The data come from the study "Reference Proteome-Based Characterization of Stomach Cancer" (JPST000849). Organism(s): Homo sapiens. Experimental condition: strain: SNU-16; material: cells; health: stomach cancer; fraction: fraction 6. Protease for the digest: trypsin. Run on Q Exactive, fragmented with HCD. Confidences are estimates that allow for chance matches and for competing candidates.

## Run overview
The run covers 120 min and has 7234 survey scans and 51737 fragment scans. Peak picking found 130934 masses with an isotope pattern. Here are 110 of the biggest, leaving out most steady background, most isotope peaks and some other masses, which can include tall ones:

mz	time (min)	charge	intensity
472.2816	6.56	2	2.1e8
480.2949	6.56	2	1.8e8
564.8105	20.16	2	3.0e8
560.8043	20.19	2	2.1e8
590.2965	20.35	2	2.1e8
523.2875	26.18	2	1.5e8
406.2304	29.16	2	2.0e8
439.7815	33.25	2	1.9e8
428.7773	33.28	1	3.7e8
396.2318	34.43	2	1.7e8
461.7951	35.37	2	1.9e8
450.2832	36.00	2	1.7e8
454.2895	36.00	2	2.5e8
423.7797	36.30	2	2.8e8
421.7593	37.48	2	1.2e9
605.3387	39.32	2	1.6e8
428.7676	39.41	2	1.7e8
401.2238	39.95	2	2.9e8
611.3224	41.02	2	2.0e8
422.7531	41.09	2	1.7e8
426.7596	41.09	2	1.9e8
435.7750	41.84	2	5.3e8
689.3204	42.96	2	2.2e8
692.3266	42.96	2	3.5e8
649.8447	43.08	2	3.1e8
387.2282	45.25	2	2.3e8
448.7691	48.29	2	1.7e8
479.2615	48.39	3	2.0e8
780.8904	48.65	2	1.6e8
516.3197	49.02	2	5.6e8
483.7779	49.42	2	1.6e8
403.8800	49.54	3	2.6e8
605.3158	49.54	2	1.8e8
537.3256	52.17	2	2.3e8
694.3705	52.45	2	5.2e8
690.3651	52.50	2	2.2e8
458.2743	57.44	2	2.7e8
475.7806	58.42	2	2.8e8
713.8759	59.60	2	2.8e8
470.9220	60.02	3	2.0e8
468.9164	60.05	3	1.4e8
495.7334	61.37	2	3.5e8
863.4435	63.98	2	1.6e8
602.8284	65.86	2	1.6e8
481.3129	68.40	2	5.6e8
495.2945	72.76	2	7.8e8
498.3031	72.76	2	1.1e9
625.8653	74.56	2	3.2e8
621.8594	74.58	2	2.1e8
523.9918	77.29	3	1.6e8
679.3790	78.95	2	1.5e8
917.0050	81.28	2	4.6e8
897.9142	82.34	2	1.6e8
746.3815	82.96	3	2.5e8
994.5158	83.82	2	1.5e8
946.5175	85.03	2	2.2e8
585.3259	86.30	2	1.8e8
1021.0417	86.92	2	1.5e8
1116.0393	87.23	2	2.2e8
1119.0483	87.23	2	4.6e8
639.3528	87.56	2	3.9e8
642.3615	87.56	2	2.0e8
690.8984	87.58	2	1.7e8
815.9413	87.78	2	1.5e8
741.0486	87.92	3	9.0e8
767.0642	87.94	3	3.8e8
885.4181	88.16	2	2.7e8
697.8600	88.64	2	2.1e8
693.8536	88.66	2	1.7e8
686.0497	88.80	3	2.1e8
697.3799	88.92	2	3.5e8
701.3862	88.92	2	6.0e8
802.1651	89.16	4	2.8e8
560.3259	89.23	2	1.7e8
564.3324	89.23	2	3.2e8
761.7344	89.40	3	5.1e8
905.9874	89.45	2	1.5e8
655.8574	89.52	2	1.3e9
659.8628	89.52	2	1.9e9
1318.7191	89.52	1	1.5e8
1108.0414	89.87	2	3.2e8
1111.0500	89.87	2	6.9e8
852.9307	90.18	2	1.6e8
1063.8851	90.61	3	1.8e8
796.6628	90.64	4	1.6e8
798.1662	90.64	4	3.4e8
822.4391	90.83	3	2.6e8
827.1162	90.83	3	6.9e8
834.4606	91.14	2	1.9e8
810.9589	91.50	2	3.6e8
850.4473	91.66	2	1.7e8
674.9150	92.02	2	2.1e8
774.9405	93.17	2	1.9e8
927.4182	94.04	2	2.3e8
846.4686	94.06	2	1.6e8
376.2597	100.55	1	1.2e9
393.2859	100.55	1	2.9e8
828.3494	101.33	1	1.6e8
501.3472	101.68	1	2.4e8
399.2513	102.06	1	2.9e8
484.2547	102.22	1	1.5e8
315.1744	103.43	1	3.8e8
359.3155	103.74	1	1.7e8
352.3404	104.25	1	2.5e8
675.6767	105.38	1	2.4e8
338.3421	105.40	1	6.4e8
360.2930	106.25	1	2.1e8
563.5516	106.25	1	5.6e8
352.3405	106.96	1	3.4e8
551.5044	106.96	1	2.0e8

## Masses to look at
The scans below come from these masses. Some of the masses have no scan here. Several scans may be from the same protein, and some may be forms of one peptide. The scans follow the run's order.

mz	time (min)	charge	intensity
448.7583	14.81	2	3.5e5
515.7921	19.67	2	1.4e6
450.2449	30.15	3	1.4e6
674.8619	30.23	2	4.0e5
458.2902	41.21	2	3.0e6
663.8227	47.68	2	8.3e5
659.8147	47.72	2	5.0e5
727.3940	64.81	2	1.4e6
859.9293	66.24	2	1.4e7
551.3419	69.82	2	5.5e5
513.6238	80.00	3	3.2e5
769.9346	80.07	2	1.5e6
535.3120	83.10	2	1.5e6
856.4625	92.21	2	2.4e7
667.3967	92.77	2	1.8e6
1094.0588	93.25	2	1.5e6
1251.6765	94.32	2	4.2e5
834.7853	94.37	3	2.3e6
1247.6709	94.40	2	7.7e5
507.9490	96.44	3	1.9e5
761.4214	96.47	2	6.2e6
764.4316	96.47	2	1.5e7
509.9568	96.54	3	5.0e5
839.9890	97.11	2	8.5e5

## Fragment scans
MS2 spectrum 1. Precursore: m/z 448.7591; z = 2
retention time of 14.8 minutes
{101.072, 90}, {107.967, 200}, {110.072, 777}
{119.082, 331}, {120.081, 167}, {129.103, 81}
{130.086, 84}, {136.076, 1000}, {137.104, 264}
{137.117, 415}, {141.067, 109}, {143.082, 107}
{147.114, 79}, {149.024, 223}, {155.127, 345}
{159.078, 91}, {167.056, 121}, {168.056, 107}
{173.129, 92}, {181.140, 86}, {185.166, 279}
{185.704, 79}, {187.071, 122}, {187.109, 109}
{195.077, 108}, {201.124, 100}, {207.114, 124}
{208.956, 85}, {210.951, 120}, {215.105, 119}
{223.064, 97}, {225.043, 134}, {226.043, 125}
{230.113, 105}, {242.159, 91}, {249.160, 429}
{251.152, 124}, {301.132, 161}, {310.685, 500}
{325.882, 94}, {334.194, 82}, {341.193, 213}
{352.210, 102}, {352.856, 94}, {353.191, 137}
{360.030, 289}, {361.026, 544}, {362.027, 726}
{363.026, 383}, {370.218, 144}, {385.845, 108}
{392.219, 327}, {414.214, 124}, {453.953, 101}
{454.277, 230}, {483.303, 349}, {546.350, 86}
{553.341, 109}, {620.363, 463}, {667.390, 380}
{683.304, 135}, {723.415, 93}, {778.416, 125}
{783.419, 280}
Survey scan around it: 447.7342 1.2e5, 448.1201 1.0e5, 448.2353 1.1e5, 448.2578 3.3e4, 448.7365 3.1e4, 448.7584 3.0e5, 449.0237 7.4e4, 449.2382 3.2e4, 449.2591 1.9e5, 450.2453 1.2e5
Putative IDs:
  IYHLQSK(+8) (confidence 99%)
Assignments: 155.13 (y1), 242.16 (y2), 370.22 (y3), 483.30 (y4), 620.36 (y5), 310.69 (y5 2+), 783.42 (y6), 392.22 (y6 2+), 414.21 (b3), 137.12 (y1-H2O), 352.21 (y3-H2O), 353.19 (y3-NH3), 249.16 (a2), 101.07 (imm Q), 110.07 (imm H), 136.08 (imm Y)

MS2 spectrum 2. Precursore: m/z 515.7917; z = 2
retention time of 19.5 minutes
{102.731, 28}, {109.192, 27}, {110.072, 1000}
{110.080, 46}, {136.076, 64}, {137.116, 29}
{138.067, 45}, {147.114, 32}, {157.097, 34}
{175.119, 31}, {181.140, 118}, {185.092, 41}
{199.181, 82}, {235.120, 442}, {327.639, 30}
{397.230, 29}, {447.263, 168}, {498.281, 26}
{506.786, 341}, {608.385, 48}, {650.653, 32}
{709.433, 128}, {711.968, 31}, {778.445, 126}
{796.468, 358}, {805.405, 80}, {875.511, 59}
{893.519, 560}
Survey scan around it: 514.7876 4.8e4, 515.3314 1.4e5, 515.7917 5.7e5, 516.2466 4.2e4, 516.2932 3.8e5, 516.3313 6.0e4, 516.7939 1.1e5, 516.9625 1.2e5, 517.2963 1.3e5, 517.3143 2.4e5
Putative IDs:
  HPSTNSLLR(+6) (confidence 99%)
Assignments: 181.14 (y1), 608.39 (y5), 709.43 (y6), 796.47 (y7), 893.52 (y8), 447.26 (y8 2+), 235.12 (b2), 875.51 (y8-H2O), 506.79 (precursor-H2O 2+), 157.10 (int. PS-CO), 185.09 (int. PS), 110.07 (imm H)

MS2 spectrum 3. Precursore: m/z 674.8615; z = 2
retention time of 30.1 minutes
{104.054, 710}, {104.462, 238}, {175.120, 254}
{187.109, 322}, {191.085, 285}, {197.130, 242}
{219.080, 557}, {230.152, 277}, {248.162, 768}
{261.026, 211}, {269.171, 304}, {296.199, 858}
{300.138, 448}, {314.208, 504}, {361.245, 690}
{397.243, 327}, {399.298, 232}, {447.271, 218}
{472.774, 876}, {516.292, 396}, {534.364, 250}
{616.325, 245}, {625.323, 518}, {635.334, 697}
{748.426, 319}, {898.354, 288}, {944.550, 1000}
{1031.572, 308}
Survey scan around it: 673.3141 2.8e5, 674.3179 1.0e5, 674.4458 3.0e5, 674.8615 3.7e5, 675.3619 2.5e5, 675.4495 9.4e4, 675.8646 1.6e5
Putative IDs:
  VSMSPVLHTQNK(+8) (confidence 99%)
Assignments: 269.17 (y2), 635.33 (y5), 748.43 (y6), 944.55 (y8), 472.77 (y8 2+), 1031.57 (y9), 516.29 (y9 2+), 625.32 (y11 2+), 187.11 (b2), 616.33 (y11-H2O 2+), 300.14 (b3-H2O), 191.09 (int. SM-CO), 197.13 (int. PV), 219.08 (int. SM), 397.24 (int. SPVL), 447.27 (int. PVLH), 104.05 (imm M)

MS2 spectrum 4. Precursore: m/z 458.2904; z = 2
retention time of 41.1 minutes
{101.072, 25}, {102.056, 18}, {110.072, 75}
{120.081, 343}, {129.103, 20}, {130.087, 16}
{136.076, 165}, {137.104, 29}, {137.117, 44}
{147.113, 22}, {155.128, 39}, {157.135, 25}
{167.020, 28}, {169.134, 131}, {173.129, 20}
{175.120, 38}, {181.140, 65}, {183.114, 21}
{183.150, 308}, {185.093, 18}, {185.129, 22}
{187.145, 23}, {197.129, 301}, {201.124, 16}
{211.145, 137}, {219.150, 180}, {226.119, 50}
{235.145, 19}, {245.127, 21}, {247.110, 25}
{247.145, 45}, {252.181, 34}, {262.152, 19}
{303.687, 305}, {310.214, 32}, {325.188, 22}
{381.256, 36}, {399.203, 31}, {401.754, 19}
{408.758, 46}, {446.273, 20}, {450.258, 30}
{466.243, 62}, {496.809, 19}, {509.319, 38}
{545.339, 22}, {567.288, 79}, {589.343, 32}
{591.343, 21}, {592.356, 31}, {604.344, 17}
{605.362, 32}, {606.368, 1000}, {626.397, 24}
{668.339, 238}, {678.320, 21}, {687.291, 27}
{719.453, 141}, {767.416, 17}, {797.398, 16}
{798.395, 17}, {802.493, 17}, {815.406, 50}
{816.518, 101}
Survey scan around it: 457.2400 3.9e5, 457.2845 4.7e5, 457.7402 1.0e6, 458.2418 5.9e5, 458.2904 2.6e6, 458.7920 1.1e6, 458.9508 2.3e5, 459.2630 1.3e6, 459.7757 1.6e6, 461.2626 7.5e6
Putative IDs:
  VPIPQVTR(+6) (confidence 99%)
Assignments: 181.14 (y1), 381.26 (y3), 509.32 (y4), 606.37 (y5), 303.69 (y5 2+), 719.45 (y6), 408.76 (y7 2+), 197.13 (b2), 310.21 (b3), 589.34 (y5-NH3), 169.13 (a2), 173.13 (int. VT-CO), 183.11 (int. VT-H2O), 183.15 (int. PI-CO), 201.12 (int. VT), 211.15 (int. PI), 226.12 (int. PQ), 325.19 (int. PQV), 101.07 (imm Q)

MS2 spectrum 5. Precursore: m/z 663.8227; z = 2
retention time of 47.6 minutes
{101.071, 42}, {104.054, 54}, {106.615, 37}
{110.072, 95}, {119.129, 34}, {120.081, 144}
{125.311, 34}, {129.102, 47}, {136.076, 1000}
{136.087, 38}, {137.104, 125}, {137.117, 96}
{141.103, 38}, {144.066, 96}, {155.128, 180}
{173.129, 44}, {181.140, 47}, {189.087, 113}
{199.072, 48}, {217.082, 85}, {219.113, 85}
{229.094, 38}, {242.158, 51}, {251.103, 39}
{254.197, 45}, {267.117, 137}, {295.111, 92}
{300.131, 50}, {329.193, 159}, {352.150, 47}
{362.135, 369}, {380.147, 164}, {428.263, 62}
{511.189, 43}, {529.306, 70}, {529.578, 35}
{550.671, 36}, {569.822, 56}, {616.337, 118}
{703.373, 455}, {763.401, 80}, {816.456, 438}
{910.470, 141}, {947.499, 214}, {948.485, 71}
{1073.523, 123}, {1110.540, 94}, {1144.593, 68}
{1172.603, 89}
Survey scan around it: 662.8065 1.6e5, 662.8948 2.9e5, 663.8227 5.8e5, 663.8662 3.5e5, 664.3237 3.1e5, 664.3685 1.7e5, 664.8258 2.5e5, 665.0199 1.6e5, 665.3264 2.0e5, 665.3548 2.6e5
Putative IDs:
  DTYMLSSTVSSK(+8) (confidence 99%)
Assignments: 155.13 (y1), 242.16 (y2), 329.19 (y3), 428.26 (y4), 529.31 (y5), 616.34 (y6), 703.37 (y7), 816.46 (y8), 947.50 (y9), 1110.54 (y10), 217.08 (b2), 380.15 (b3), 511.19 (b4), 137.12 (y1-H2O), 199.07 (b2-H2O), 362.14 (b3-H2O), 189.09 (a2), 352.15 (a3), 267.12 (int. YM-CO), 295.11 (int. YM), 104.05 (imm M), 136.08 (imm Y)

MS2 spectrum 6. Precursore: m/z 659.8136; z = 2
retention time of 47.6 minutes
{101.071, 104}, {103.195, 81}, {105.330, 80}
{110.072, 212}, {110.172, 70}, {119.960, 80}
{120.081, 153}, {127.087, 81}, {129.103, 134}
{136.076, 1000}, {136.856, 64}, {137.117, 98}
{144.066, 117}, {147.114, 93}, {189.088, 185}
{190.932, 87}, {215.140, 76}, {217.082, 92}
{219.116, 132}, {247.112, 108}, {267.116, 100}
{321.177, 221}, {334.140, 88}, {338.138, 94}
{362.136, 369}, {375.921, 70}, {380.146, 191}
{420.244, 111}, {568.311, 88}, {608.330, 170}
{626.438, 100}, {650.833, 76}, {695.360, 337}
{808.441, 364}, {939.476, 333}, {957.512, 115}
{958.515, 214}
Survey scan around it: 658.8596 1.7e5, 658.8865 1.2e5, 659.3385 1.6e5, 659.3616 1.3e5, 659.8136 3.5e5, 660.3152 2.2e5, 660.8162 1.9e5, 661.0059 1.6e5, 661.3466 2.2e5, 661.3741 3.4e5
Relative to scan 5, this peptide measures about 8.02 Da lighter. The peaks in common include scan 5's b2 and b3. Moved by the same mass: that scan's y1 to 147.11, y3 to 321.18, y4 to 420.24, y6 to 608.33, y7 to 695.36.
Putative IDs:
  DTYMLSSTVSSK (confidence 99%)
Assignments: 147.11 (y1), 321.18 (y3), 420.24 (y4), 608.33 (y6), 695.36 (y7), 808.44 (y8), 939.48 (y9), 217.08 (b2), 380.15 (b3), 129.10 (y1-H2O), 362.14 (b3-H2O), 189.09 (a2), 136.08 (imm Y)

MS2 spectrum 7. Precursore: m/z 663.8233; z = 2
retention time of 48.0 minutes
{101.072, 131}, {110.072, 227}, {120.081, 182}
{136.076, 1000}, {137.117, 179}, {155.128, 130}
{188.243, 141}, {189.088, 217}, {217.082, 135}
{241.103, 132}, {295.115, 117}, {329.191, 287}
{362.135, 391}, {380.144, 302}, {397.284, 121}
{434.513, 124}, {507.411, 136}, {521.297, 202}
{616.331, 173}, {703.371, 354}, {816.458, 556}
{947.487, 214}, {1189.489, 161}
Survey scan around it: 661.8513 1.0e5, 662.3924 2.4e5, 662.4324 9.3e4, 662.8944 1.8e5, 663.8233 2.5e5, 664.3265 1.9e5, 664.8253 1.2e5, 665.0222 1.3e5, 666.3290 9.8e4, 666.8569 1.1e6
Same precursor as scan 5 and at about the same time. Shared peaks include that scan's b2, b3, y1, y3, y6, y7, y8 and y9.
Putative IDs:
  DTYMLSSTVSSK(+8) (confidence 99%)
Assignments: 155.13 (y1), 329.19 (y3), 616.33 (y6), 703.37 (y7), 816.46 (y8), 947.49 (y9), 217.08 (b2), 380.14 (b3), 137.12 (y1-H2O), 362.14 (b3-H2O), 189.09 (a2), 136.08 (imm Y)

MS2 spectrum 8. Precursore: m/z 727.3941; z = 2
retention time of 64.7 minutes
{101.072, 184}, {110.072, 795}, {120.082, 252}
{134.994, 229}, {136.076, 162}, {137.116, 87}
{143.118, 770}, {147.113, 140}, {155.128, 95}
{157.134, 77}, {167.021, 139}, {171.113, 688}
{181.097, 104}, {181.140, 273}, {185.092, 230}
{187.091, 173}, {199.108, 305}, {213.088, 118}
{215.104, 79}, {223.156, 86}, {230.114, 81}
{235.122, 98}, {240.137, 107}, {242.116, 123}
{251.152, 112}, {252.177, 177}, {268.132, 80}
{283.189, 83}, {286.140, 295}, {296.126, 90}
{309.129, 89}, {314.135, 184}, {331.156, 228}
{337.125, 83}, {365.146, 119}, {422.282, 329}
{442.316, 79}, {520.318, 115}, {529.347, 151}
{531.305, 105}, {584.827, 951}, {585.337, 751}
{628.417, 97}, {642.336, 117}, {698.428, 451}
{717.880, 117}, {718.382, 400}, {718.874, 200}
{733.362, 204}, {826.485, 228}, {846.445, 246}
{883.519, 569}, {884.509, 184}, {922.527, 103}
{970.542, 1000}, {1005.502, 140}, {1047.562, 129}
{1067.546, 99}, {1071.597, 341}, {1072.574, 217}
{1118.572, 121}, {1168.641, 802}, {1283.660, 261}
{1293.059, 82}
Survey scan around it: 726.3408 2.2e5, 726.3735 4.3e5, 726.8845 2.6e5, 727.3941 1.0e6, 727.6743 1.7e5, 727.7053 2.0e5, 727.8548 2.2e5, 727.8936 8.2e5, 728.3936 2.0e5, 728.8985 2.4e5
Putative IDs:
  AVDPTSGQLYGLAR(+6) (confidence 99%)
Assignments: 181.14 (y1), 252.18 (y2), 422.28 (y4), 585.34 (y5), 698.43 (y6), 826.49 (y7), 883.52 (y8), 970.54 (y9), 1071.60 (y10), 1168.64 (y11), 584.83 (y11 2+), 1283.66 (y12), 642.34 (y12 2+), 171.11 (b2), 286.14 (b3), 268.13 (b3-H2O), 143.12 (a2), 718.38 (precursor-H2O 2+), 718.87 (precursor-NH3 2+), 181.10 (int. PT-H2O), 185.09 (int. DP-CO), 199.11 (int. PT), 213.09 (int. DP), 215.10 (int. VD), 296.13 (int. DPT-H2O), 314.14 (int. DPT), 101.07 (imm Q), 136.08 (imm Y)

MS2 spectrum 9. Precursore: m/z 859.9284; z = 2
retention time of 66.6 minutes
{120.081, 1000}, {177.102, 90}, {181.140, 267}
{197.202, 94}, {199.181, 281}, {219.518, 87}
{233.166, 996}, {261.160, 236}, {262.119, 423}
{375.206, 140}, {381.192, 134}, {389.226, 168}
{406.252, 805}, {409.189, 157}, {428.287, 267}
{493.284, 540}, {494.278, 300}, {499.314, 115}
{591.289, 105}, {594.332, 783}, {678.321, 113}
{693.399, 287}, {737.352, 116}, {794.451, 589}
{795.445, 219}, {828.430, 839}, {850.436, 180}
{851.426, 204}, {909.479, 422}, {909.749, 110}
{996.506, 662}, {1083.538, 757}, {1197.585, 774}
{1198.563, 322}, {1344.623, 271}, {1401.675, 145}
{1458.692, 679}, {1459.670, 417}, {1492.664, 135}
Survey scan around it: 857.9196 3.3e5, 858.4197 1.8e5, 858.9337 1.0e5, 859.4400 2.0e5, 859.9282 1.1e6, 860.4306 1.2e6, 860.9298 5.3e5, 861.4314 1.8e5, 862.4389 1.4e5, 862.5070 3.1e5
Putative IDs:
  LFGGFNSSDTVTSPQR(+6) (confidence 99%)
Assignments: 181.14 (y1), 406.25 (y3), 493.28 (y4), 594.33 (y5), 693.40 (y6), 794.45 (y7), 909.48 (y8), 996.51 (y9), 1083.54 (y10), 1197.59 (y11), 1401.68 (y13), 1458.69 (y14), 261.16 (b2), 375.21 (b4), 389.23 (y3-NH3), 233.17 (a2), 851.43 (precursor-NH3 2+), 262.12 (int. FN), 409.19 (int. FGGF), 120.08 (imm F)

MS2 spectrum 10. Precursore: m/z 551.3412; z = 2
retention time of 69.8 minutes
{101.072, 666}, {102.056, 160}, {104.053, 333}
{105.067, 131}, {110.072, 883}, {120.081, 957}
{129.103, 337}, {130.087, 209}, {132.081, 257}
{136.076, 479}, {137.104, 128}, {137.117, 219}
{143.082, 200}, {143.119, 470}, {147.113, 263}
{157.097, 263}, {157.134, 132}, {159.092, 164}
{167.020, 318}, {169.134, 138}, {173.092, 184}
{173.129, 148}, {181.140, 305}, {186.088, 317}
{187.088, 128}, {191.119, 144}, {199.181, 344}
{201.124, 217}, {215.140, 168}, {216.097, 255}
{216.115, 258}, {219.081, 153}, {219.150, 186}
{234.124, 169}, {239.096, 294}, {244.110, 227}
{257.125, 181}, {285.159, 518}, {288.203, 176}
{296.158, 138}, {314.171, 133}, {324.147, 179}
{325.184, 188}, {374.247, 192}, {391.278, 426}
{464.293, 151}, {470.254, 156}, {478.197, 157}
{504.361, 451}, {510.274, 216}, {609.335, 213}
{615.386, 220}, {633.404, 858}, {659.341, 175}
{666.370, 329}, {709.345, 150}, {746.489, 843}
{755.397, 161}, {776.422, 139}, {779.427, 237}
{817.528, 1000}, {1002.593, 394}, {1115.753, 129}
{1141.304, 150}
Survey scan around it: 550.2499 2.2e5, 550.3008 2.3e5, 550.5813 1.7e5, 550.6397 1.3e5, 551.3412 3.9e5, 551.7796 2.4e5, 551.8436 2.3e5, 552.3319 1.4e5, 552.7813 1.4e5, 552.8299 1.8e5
Putative IDs:
  VGQALELPLR(+6) (confidence 99%)
Assignments: 181.14 (y1), 391.28 (y3), 504.36 (y4), 633.40 (y5), 746.49 (y6), 817.53 (y7), 157.10 (b2), 285.16 (b3), 374.25 (y3-NH3), 464.29 (y8-H2O 2+), 129.10 (a2), 257.13 (int. GQA), 314.17 (int. ALE), 101.07 (imm Q), 102.06 (imm E)

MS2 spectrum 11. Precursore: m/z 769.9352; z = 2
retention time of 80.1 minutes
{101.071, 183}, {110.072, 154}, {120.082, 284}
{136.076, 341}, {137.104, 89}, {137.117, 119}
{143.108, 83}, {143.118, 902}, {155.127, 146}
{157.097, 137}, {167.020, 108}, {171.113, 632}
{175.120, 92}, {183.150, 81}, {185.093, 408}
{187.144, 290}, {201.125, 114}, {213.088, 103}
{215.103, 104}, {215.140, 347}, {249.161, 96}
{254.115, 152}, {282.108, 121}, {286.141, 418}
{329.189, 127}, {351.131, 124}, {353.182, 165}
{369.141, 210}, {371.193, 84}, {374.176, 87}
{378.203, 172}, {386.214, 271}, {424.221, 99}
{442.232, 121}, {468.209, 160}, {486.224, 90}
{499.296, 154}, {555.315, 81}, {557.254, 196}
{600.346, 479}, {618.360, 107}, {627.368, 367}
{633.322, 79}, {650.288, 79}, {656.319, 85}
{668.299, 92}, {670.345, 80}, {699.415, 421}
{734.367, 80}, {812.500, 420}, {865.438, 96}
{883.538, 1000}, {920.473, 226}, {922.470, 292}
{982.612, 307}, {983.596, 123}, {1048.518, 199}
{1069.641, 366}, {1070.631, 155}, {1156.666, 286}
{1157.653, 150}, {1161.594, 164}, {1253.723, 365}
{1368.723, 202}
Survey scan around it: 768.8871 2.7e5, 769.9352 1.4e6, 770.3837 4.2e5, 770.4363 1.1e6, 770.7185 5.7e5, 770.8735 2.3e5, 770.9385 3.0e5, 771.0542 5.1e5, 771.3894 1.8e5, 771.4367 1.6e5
Putative IDs:
  AVDPSSVALVTLGSSK(+8) (confidence 99%)
Assignments: 155.13 (y1), 329.19 (y3), 386.21 (y4), 499.30 (y5), 600.35 (y6), 699.42 (y7), 812.50 (y8), 883.54 (y9), 982.61 (y10), 1069.64 (y11), 1156.67 (y12), 1253.72 (y13), 627.37 (y13 2+), 171.11 (b2), 286.14 (b3), 557.25 (b6), 656.32 (b7), 137.12 (y1-H2O), 618.36 (y13-H2O 2+), 143.12 (a2), 157.10 (int. PS-CO), 185.09 (int. PS), 187.14 (int. TL-CO), 201.13 (int. VT), 213.09 (int. DP), 215.10 (int. VD), 215.14 (int. TL), 371.19 (int. PSSV), 442.23 (int. PSSVA), 555.32 (int. PSSVAL)

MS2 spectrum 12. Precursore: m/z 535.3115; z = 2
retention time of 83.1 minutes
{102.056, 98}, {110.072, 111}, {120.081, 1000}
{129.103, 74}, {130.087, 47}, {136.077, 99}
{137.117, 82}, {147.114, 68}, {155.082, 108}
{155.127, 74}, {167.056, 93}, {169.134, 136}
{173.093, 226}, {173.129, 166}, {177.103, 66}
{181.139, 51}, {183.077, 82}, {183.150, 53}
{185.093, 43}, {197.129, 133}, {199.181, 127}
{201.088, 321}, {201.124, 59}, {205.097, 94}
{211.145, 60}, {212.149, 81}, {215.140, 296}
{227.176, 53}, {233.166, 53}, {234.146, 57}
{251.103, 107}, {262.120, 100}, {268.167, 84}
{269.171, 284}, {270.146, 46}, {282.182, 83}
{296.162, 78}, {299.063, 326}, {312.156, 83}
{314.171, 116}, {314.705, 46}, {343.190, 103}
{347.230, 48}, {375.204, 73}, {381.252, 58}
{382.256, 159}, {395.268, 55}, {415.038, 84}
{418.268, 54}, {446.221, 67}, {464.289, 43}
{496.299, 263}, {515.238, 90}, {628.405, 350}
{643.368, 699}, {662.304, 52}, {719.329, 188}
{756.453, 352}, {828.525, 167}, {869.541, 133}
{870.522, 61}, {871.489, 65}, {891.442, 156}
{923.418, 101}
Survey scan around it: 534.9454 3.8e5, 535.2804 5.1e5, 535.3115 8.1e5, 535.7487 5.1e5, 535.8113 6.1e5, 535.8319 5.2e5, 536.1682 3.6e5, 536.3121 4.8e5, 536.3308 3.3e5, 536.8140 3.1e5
Putative IDs:
  EALLFNLGGK(+8) (confidence 99%)
Assignments: 155.13 (y1), 212.15 (y2), 269.17 (y3), 382.26 (y4), 496.30 (y5), 643.37 (y6), 756.45 (y7), 869.54 (y8), 201.09 (b2), 314.17 (b3), 137.12 (y1-H2O), 183.08 (b2-H2O), 296.16 (b3-H2O), 102.06 (a1), 173.09 (a2), 199.18 (int. LL-CO), 227.18 (int. LL), 262.12 (int. FN), 375.20 (int. LFN), 120.08 (imm F)

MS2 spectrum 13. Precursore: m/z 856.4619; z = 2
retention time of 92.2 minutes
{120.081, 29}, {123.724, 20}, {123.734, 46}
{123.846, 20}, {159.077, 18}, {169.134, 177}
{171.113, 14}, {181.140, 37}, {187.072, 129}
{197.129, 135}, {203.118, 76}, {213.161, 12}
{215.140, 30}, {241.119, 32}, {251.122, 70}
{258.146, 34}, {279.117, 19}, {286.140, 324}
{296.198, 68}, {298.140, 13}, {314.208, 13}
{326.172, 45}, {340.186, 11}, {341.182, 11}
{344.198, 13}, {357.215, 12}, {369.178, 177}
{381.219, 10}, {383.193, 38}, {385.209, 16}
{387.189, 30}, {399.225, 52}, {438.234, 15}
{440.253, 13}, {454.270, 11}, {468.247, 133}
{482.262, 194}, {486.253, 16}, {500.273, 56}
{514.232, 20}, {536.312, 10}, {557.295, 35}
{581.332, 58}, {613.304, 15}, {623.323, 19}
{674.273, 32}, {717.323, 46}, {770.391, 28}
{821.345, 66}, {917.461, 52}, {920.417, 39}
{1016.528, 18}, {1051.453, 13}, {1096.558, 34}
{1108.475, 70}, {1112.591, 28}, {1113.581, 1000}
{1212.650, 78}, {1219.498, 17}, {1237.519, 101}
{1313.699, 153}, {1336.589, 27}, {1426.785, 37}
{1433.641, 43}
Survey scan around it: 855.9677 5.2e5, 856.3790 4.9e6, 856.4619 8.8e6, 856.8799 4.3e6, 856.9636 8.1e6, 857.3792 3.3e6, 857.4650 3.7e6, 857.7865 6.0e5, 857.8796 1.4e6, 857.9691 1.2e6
Putative IDs:
  DAVITVPVFFNQAER(+6) (confidence 99%)
Assignments: 181.14 (y1), 381.22 (y3), 623.32 (y5), 770.39 (y6), 917.46 (y7), 1016.53 (y8), 1113.58 (y9), 557.30 (y9 2+), 1212.65 (y10), 1313.70 (y11), 1426.79 (y12), 187.07 (b2), 286.14 (b3), 399.23 (b4), 500.27 (b5), 1096.56 (y9-NH3), 482.26 (b5-H2O), 581.33 (b6-H2O), 159.08 (a2), 258.15 (a3), 169.13 (int. VP-CO), 171.11 (int. AV), 197.13 (int. VP), 213.16 (int. VI), 215.14 (int. IT), 296.20 (int. VPV), 314.21 (int. VIT), 344.20 (int. PVF), 120.08 (imm F)

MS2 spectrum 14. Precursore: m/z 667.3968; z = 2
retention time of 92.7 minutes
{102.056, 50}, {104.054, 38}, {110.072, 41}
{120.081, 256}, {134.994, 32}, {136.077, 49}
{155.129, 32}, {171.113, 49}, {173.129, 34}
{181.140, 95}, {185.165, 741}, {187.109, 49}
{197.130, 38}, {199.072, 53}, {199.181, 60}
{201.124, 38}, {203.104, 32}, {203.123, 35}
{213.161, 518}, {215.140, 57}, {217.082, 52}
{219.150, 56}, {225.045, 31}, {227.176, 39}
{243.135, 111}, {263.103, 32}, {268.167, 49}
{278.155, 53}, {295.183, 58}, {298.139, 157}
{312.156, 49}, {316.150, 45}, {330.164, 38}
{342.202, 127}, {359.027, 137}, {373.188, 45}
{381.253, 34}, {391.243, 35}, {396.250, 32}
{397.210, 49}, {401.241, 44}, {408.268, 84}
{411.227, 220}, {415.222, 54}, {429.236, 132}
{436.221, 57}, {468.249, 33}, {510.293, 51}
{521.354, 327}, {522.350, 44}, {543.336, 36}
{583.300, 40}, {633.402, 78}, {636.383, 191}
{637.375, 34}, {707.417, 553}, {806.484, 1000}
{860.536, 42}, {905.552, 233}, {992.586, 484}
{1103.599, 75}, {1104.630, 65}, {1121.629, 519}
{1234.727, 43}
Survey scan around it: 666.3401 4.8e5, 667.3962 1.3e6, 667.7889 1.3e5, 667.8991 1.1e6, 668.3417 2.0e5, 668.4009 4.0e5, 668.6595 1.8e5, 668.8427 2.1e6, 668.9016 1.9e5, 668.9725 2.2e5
Putative IDs:
  VLESVVADLLNR(+6) (confidence 99%)
Assignments: 181.14 (y1), 295.18 (y2), 408.27 (y3), 521.35 (y4), 636.38 (y5), 707.42 (y6), 806.48 (y7), 905.55 (y8), 992.59 (y9), 1121.63 (y10), 213.16 (b2), 342.20 (b3), 429.24 (b4), 278.16 (y2-NH3), 391.24 (y3-NH3), 411.23 (b4-H2O), 510.29 (b5-H2O), 185.17 (a2), 401.24 (a4), 171.11 (int. VA), 187.11 (int. SV), 199.07 (int. ES-H2O), 199.18 (int. LL-CO), 215.14 (int. LE-CO), 217.08 (int. ES), 227.18 (int. LL), 243.14 (int. LE), 298.14 (int. ESV-H2O), 312.16 (int. LES-H2O), 316.15 (int. ESV), 330.16 (int. LES), 415.22 (int. ESVV), 102.06 (imm E)

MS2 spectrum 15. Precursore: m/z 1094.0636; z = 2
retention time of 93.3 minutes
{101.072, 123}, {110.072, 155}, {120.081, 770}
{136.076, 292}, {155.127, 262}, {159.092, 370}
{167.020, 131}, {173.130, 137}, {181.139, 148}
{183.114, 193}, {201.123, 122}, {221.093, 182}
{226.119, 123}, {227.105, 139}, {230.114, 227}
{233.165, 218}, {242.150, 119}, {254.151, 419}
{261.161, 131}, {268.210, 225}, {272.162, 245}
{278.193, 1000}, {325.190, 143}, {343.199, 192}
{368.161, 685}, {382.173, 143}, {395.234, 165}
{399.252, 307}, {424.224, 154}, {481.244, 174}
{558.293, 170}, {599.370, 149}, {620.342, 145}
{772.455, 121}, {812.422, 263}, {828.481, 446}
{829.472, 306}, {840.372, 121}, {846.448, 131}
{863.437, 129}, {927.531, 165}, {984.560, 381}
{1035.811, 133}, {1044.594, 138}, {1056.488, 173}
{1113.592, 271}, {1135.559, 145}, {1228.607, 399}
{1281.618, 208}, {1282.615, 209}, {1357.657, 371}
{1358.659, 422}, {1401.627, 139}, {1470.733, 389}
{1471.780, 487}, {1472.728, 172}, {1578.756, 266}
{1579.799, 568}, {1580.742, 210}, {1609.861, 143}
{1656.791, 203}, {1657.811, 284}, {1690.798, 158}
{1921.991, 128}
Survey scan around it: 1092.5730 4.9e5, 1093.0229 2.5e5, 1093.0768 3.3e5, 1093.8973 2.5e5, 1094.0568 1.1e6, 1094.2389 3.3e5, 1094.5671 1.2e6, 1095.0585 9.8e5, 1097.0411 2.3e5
Putative IDs:
  LSAASTWLEDEGVGATTVMLK(+8) (confidence 99%)
Assignments: 155.13 (y1), 268.21 (y2), 399.25 (y3), 599.37 (y5), 828.48 (y8), 927.53 (y9), 984.56 (y10), 1113.59 (y11), 1357.66 (y13), 1470.73 (y14), 201.12 (b2), 272.16 (b3), 343.20 (b4), 183.11 (b2-H2O), 254.15 (b3-H2O), 325.19 (b4-H2O), 812.42 (b8-H2O), 1056.49 (b10-H2O), 173.13 (a2), 230.11 (int. SAA), 159.09 (imm W), 1358.66 (y13 M+1)

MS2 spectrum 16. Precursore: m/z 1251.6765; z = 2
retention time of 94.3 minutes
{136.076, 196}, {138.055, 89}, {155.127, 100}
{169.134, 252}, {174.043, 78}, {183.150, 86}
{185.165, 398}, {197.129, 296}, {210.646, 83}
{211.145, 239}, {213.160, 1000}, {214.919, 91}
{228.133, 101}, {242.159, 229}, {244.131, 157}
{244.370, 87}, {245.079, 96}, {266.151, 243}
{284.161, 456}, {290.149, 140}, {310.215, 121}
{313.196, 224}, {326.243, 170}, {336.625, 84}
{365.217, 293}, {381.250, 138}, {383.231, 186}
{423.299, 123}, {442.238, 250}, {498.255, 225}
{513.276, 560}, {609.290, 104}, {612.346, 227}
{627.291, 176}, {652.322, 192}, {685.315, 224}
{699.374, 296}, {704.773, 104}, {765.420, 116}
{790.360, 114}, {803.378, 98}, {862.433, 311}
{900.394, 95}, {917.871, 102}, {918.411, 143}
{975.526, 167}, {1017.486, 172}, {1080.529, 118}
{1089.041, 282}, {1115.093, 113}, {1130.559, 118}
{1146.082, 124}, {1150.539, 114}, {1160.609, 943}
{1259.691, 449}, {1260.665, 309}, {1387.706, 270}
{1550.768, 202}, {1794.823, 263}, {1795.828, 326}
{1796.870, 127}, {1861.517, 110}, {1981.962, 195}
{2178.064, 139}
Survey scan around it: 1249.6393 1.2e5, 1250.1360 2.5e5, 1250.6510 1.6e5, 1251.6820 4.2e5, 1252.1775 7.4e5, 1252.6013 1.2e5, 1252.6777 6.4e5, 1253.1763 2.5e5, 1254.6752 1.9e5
Putative IDs:
  VILPVSVDEYQVGQLYSVAEASK(+8) (confidence 90%)
Assignments: 155.13 (y1), 242.16 (y2), 313.20 (y3), 442.24 (y4), 513.28 (y5), 612.35 (y6), 699.37 (y7), 862.43 (y8), 975.53 (y9), 1160.61 (y11), 1259.69 (y12), 1089.04 (y20 2+), 213.16 (b2), 326.24 (b3), 423.30 (b4), 1080.53 (y20-NH3 2+), 185.17 (a2), 169.13 (int. PV-CO), 183.15 (int. LP-CO), 197.13 (int. PV), 211.15 (int. LP), 228.13 (int. QV), 245.08 (int. DE), 266.15 (int. PVS-H2O), 284.16 (int. PVS), 310.22 (int. LPV), 383.23 (int. PVSV), 498.26 (int. PVSVD), 136.08 (imm Y)

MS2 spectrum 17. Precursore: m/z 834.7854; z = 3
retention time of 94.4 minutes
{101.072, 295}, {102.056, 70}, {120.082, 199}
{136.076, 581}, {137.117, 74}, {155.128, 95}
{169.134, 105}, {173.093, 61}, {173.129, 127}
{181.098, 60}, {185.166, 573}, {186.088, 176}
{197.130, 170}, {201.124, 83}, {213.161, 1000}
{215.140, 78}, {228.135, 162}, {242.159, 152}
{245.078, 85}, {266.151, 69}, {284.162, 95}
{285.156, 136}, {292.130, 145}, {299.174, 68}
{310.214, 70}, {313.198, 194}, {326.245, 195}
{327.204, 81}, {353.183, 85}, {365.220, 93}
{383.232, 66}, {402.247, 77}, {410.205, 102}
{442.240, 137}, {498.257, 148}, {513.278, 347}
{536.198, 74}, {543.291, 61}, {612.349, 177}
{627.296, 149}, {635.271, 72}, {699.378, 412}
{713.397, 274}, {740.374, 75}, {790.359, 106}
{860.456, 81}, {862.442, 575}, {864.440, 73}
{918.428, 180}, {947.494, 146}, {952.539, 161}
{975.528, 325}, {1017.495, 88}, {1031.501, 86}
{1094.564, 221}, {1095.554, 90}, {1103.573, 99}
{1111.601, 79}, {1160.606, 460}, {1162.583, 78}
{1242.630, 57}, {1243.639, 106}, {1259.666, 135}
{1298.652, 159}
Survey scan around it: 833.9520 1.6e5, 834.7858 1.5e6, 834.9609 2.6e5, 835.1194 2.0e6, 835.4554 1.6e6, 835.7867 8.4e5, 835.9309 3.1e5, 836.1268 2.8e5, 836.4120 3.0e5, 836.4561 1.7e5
Same neutral mass as scan 16, in a different charge state and at about the same time. Shared peaks include scan 16's y4, y5, y6, y7, y8, y9, y11 and y12.
Putative IDs:
  VILPVSVDEYQVGQLYSVAEASK(+8) (confidence 99%)
Assignments: 155.13 (y1), 242.16 (y2), 313.20 (y3), 442.24 (y4), 513.28 (y5), 612.35 (y6), 699.38 (y7), 862.44 (y8), 975.53 (y9), 1160.61 (y11), 1259.67 (y12), 213.16 (b2), 326.25 (b3), 952.54 (b9), 137.12 (y1-H2O), 543.29 (y10-H2O 2+), 185.17 (a2), 169.13 (int. PV-CO), 186.09 (int. GQ), 197.13 (int. PV), 228.14 (int. QV), 245.08 (int. DE), 266.15 (int. PVS-H2O), 284.16 (int. PVS), 285.16 (int. QVG), 292.13 (int. YQ), 299.17 (int. GQL), 310.21 (int. LPV), 383.23 (int. PVSV), 498.26 (int. PVSVD), 536.20 (int. DEYQ), 101.07 (imm Q), 102.06 (imm E), 136.08 (imm Y)

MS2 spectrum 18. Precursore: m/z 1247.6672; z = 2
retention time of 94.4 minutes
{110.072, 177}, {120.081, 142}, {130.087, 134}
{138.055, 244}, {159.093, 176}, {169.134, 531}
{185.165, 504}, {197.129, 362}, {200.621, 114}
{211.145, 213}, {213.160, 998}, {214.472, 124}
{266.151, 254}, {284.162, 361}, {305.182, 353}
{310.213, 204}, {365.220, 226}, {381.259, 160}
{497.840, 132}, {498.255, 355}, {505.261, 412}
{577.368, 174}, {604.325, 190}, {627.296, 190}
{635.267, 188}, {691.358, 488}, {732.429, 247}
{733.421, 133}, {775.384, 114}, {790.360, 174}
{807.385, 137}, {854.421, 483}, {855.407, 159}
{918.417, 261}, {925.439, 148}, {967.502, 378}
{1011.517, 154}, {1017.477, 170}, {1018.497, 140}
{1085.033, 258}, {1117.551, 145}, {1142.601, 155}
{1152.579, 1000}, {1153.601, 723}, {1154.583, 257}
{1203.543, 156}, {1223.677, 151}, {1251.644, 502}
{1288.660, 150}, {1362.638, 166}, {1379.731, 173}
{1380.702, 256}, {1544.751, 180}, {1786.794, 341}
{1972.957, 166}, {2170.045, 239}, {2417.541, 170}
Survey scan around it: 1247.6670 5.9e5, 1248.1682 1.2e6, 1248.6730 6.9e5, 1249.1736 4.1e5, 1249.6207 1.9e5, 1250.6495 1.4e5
Compared with scan 17, the neutral mass is about 8.01 Da lighter. Recurring here: that scan's b2. Moved by the same mass: that scan's y3 to 305.18, y5 to 505.26, y6 to 604.33, y7 to 691.36, y8 to 854.42.
Putative IDs:
  VILPVSVDEYQVGQLYSVAEASK (confidence 99%)
Assignments: 305.18 (y3), 505.26 (y5), 604.33 (y6), 691.36 (y7), 854.42 (y8), 967.50 (y9), 1152.58 (y11), 1251.64 (y12), 1379.73 (y13), 1972.96 (y18), 1085.03 (y20 2+), 213.16 (b2), 130.09 (y1-NH3), 185.17 (a2), 310.21 (int. LPV), 498.26 (int. PVSVD), 627.30 (int. PVSVDE)

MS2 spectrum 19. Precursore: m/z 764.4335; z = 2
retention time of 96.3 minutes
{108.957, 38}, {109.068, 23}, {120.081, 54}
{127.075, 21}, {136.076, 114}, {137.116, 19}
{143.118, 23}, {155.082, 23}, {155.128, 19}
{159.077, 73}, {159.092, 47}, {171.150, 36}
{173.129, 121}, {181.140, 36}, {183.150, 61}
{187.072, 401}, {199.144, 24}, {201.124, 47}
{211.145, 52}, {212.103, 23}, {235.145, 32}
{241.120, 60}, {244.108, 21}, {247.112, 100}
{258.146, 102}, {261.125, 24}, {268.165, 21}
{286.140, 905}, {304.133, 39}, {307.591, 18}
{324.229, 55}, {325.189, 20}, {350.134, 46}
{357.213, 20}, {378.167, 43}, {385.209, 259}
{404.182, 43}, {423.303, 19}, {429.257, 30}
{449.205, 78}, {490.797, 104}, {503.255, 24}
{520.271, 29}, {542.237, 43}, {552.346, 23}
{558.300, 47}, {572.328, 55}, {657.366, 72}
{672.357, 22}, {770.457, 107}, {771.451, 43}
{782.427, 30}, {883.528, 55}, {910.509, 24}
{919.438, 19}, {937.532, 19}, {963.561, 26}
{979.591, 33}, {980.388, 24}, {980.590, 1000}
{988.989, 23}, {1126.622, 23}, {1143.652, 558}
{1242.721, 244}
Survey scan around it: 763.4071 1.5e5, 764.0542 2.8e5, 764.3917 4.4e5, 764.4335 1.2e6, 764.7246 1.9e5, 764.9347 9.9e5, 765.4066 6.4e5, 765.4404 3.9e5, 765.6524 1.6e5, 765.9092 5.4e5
Putative IDs:
  DAVVYPILVEFTR(+6) (confidence 99%)
Assignments: 181.14 (y1), 429.26 (y3), 558.30 (y4), 657.37 (y5), 770.46 (y6), 883.53 (y7), 980.59 (y8), 490.80 (y8 2+), 1143.65 (y9), 572.33 (y9 2+), 1242.72 (y10), 187.07 (b2), 286.14 (b3), 385.21 (b4), 963.56 (y8-NH3), 1126.62 (y9-NH3), 159.08 (a2), 258.15 (a3), 357.21 (a4), 171.15 (int. VV-CO), 183.15 (int. PI-CO), 199.14 (int. VV), 211.15 (int. PI), 261.13 (int. YP), 324.23 (int. PIL), 378.17 (int. EFT), 120.08 (imm F), 136.08 (imm Y)

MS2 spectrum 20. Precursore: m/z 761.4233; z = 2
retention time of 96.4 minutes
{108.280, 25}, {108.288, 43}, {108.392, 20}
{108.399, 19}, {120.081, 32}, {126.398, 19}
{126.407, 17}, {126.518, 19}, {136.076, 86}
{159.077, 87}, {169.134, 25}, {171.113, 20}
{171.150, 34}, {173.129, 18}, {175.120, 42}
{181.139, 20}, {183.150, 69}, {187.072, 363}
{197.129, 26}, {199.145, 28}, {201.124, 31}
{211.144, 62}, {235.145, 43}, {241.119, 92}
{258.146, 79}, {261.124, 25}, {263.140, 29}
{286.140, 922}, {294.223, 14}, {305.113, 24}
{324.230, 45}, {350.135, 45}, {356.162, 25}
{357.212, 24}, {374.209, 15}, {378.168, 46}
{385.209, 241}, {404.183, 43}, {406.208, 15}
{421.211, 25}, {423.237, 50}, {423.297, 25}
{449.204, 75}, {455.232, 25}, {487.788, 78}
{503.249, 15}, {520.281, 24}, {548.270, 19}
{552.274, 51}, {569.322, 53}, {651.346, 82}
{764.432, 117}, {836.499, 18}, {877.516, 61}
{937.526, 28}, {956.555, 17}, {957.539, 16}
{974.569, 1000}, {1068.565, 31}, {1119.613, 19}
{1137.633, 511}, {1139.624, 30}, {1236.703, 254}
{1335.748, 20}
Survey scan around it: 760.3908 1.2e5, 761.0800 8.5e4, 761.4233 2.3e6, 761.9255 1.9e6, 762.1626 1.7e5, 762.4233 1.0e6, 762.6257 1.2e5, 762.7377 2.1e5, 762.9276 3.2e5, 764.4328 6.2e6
Compared with scan 19, the neutral mass is about 6.02 Da lighter. Shared peaks include that scan's b2, b3 and b4. Moved by the same mass: that scan's y1 to 175.12, y3 to 423.24, y4 to 552.27, y5 to 651.35, y6 to 764.43.
Putative IDs:
  DAVVYPILVEFTR (confidence 99%)
Assignments: 175.12 (y1), 423.24 (y3), 552.27 (y4), 651.35 (y5), 764.43 (y6), 877.52 (y7), 974.57 (y8), 487.79 (y8 2+), 1137.63 (y9), 569.32 (y9 2+), 1236.70 (y10), 187.07 (b2), 286.14 (b3), 385.21 (b4), 548.27 (b5), 406.21 (y3-NH3), 374.21 (y6-NH3 2+), 956.56 (y8-H2O), 957.54 (y8-NH3), 1119.61 (y9-H2O), 159.08 (a2), 258.15 (a3), 357.21 (a4), 520.28 (a5), 171.11 (int. AV), 171.15 (int. VV-CO), 183.15 (int. PI-CO), 199.15 (int. VV), 211.14 (int. PI), 235.15 (int. VY-CO), 261.12 (int. YP), 263.14 (int. VY), 324.23 (int. PIL), 378.17 (int. EFT), 423.30 (int. PILV), 120.08 (imm F), 136.08 (imm Y)

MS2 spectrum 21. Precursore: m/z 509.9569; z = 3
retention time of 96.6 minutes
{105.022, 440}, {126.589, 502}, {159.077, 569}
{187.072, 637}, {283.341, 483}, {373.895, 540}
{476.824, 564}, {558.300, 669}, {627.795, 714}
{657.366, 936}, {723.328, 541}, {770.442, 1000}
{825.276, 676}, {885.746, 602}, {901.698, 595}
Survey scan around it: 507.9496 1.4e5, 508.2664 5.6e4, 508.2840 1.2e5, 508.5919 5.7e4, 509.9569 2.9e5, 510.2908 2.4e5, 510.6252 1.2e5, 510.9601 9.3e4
Same neutral mass as scan 19, in a different charge state and at about the same time. Shared peaks include that scan's b2, y4, y5 and y6.
Putative IDs:
  DAVVYPILVEFTR(+6) (confidence 90%)
Assignments: 558.30 (y4), 657.37 (y5), 770.44 (y6), 187.07 (b2), 159.08 (a2)

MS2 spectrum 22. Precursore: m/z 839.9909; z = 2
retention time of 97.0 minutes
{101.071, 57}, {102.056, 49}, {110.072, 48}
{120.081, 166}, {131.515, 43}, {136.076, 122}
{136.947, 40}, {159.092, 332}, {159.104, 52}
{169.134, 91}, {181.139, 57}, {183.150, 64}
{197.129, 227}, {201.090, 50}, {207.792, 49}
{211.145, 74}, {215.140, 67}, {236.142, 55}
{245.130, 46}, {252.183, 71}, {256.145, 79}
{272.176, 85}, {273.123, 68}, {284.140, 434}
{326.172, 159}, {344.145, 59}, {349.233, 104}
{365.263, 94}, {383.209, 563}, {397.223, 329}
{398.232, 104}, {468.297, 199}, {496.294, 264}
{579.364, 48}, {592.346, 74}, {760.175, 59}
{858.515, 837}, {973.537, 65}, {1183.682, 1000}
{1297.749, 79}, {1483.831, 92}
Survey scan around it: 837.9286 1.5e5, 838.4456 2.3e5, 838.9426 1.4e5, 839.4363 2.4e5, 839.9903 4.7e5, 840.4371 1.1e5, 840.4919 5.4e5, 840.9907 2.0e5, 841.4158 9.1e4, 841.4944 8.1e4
Putative IDs:
  VPWIPLDPLAPDLAR(+6) (confidence 99%)
Assignments: 181.14 (y1), 365.26 (y3), 858.52 (y8), 973.54 (y9), 1183.68 (y11), 592.35 (y11 2+), 197.13 (b2), 383.21 (b3), 496.29 (b4), 169.13 (a2), 468.30 (a4), 183.15 (int. IP-CO), 211.15 (int. IP), 256.15 (int. PW-CO), 284.14 (int. PW), 326.17 (int. PLD), 397.22 (int. PWI), 159.09 (imm W)

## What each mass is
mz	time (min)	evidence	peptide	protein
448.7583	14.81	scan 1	IYHLQSK(+8)	PITPNA
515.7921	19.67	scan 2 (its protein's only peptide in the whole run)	HPSTNSLLR(+6)	NDUFAF4 (rests on one peptide)
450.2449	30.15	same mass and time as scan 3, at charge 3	VSMSPVLHTQNK(+8)	NUP210
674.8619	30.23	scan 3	VSMSPVLHTQNK(+8)	NUP210
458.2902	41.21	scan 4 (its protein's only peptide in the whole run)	VPIPQVTR(+6)	MRRF (rests on one peptide)
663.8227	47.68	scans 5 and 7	DTYMLSSTVSSK(+8)	PGM2
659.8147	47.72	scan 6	DTYMLSSTVSSK	PGM2
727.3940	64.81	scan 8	AVDPTSGQLYGLAR(+6)	NUP210
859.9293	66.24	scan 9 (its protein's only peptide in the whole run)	LFGGFNSSDTVTSPQR(+6)	SRC (rests on one peptide)
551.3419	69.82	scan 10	VGQALELPLR(+6)	NUP210
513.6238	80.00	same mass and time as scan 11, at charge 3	AVDPSSVALVTLGSSK(+8)	NUP210
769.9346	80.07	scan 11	AVDPSSVALVTLGSSK(+8)	NUP210
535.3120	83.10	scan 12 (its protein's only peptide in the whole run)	EALLFNLGGK(+8)	CYB561 (rests on one peptide)
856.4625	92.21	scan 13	DAVITVPVFFNQAER(+6)	HYOU1
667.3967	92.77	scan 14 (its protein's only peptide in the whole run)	VLESVVADLLNR(+6)	VPS13C (rests on one peptide)
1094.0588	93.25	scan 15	LSAASTWLEDEGVGATTVMLK(+8)	HYOU1
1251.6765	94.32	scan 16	VILPVSVDEYQVGQLYSVAEASK(+8)	PITPNA
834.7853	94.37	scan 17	VILPVSVDEYQVGQLYSVAEASK(+8)	PITPNA
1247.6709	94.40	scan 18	VILPVSVDEYQVGQLYSVAEASK	PITPNA
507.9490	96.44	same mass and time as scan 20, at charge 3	DAVVYPILVEFTR	HYOU1
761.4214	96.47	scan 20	DAVVYPILVEFTR	HYOU1
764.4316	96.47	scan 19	DAVVYPILVEFTR(+6)	HYOU1
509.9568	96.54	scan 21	DAVVYPILVEFTR(+6)	HYOU1
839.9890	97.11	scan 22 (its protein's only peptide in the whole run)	VPWIPLDPLAPDLAR(+6)	JMJD7 (rests on one peptide)

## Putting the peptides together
- Scans 1, 16, 17 and 18: 2 peptides of Phosphatidylinositol transfer protein alpha isoform (PITPNA, Q00169). These scans cover residues 9-31 and 61-67 of its 270 residues.
- Scans 3, 8, 10 and 11: 4 peptides of Nuclear pore membrane glycoprotein 210 (NUP210, Q8TEM1). These scans cover residues 549-558, 645-660, 1259-1272 and 1379-1390 of its 1887 residues.
- Scans 13, 15, 19, 20 and 21: 3 peptides of Hypoxia up-regulated protein 1 (HYOU1, Q9Y4L1). These scans cover residues 171-185, 439-451 and 775-795 of its 999 residues.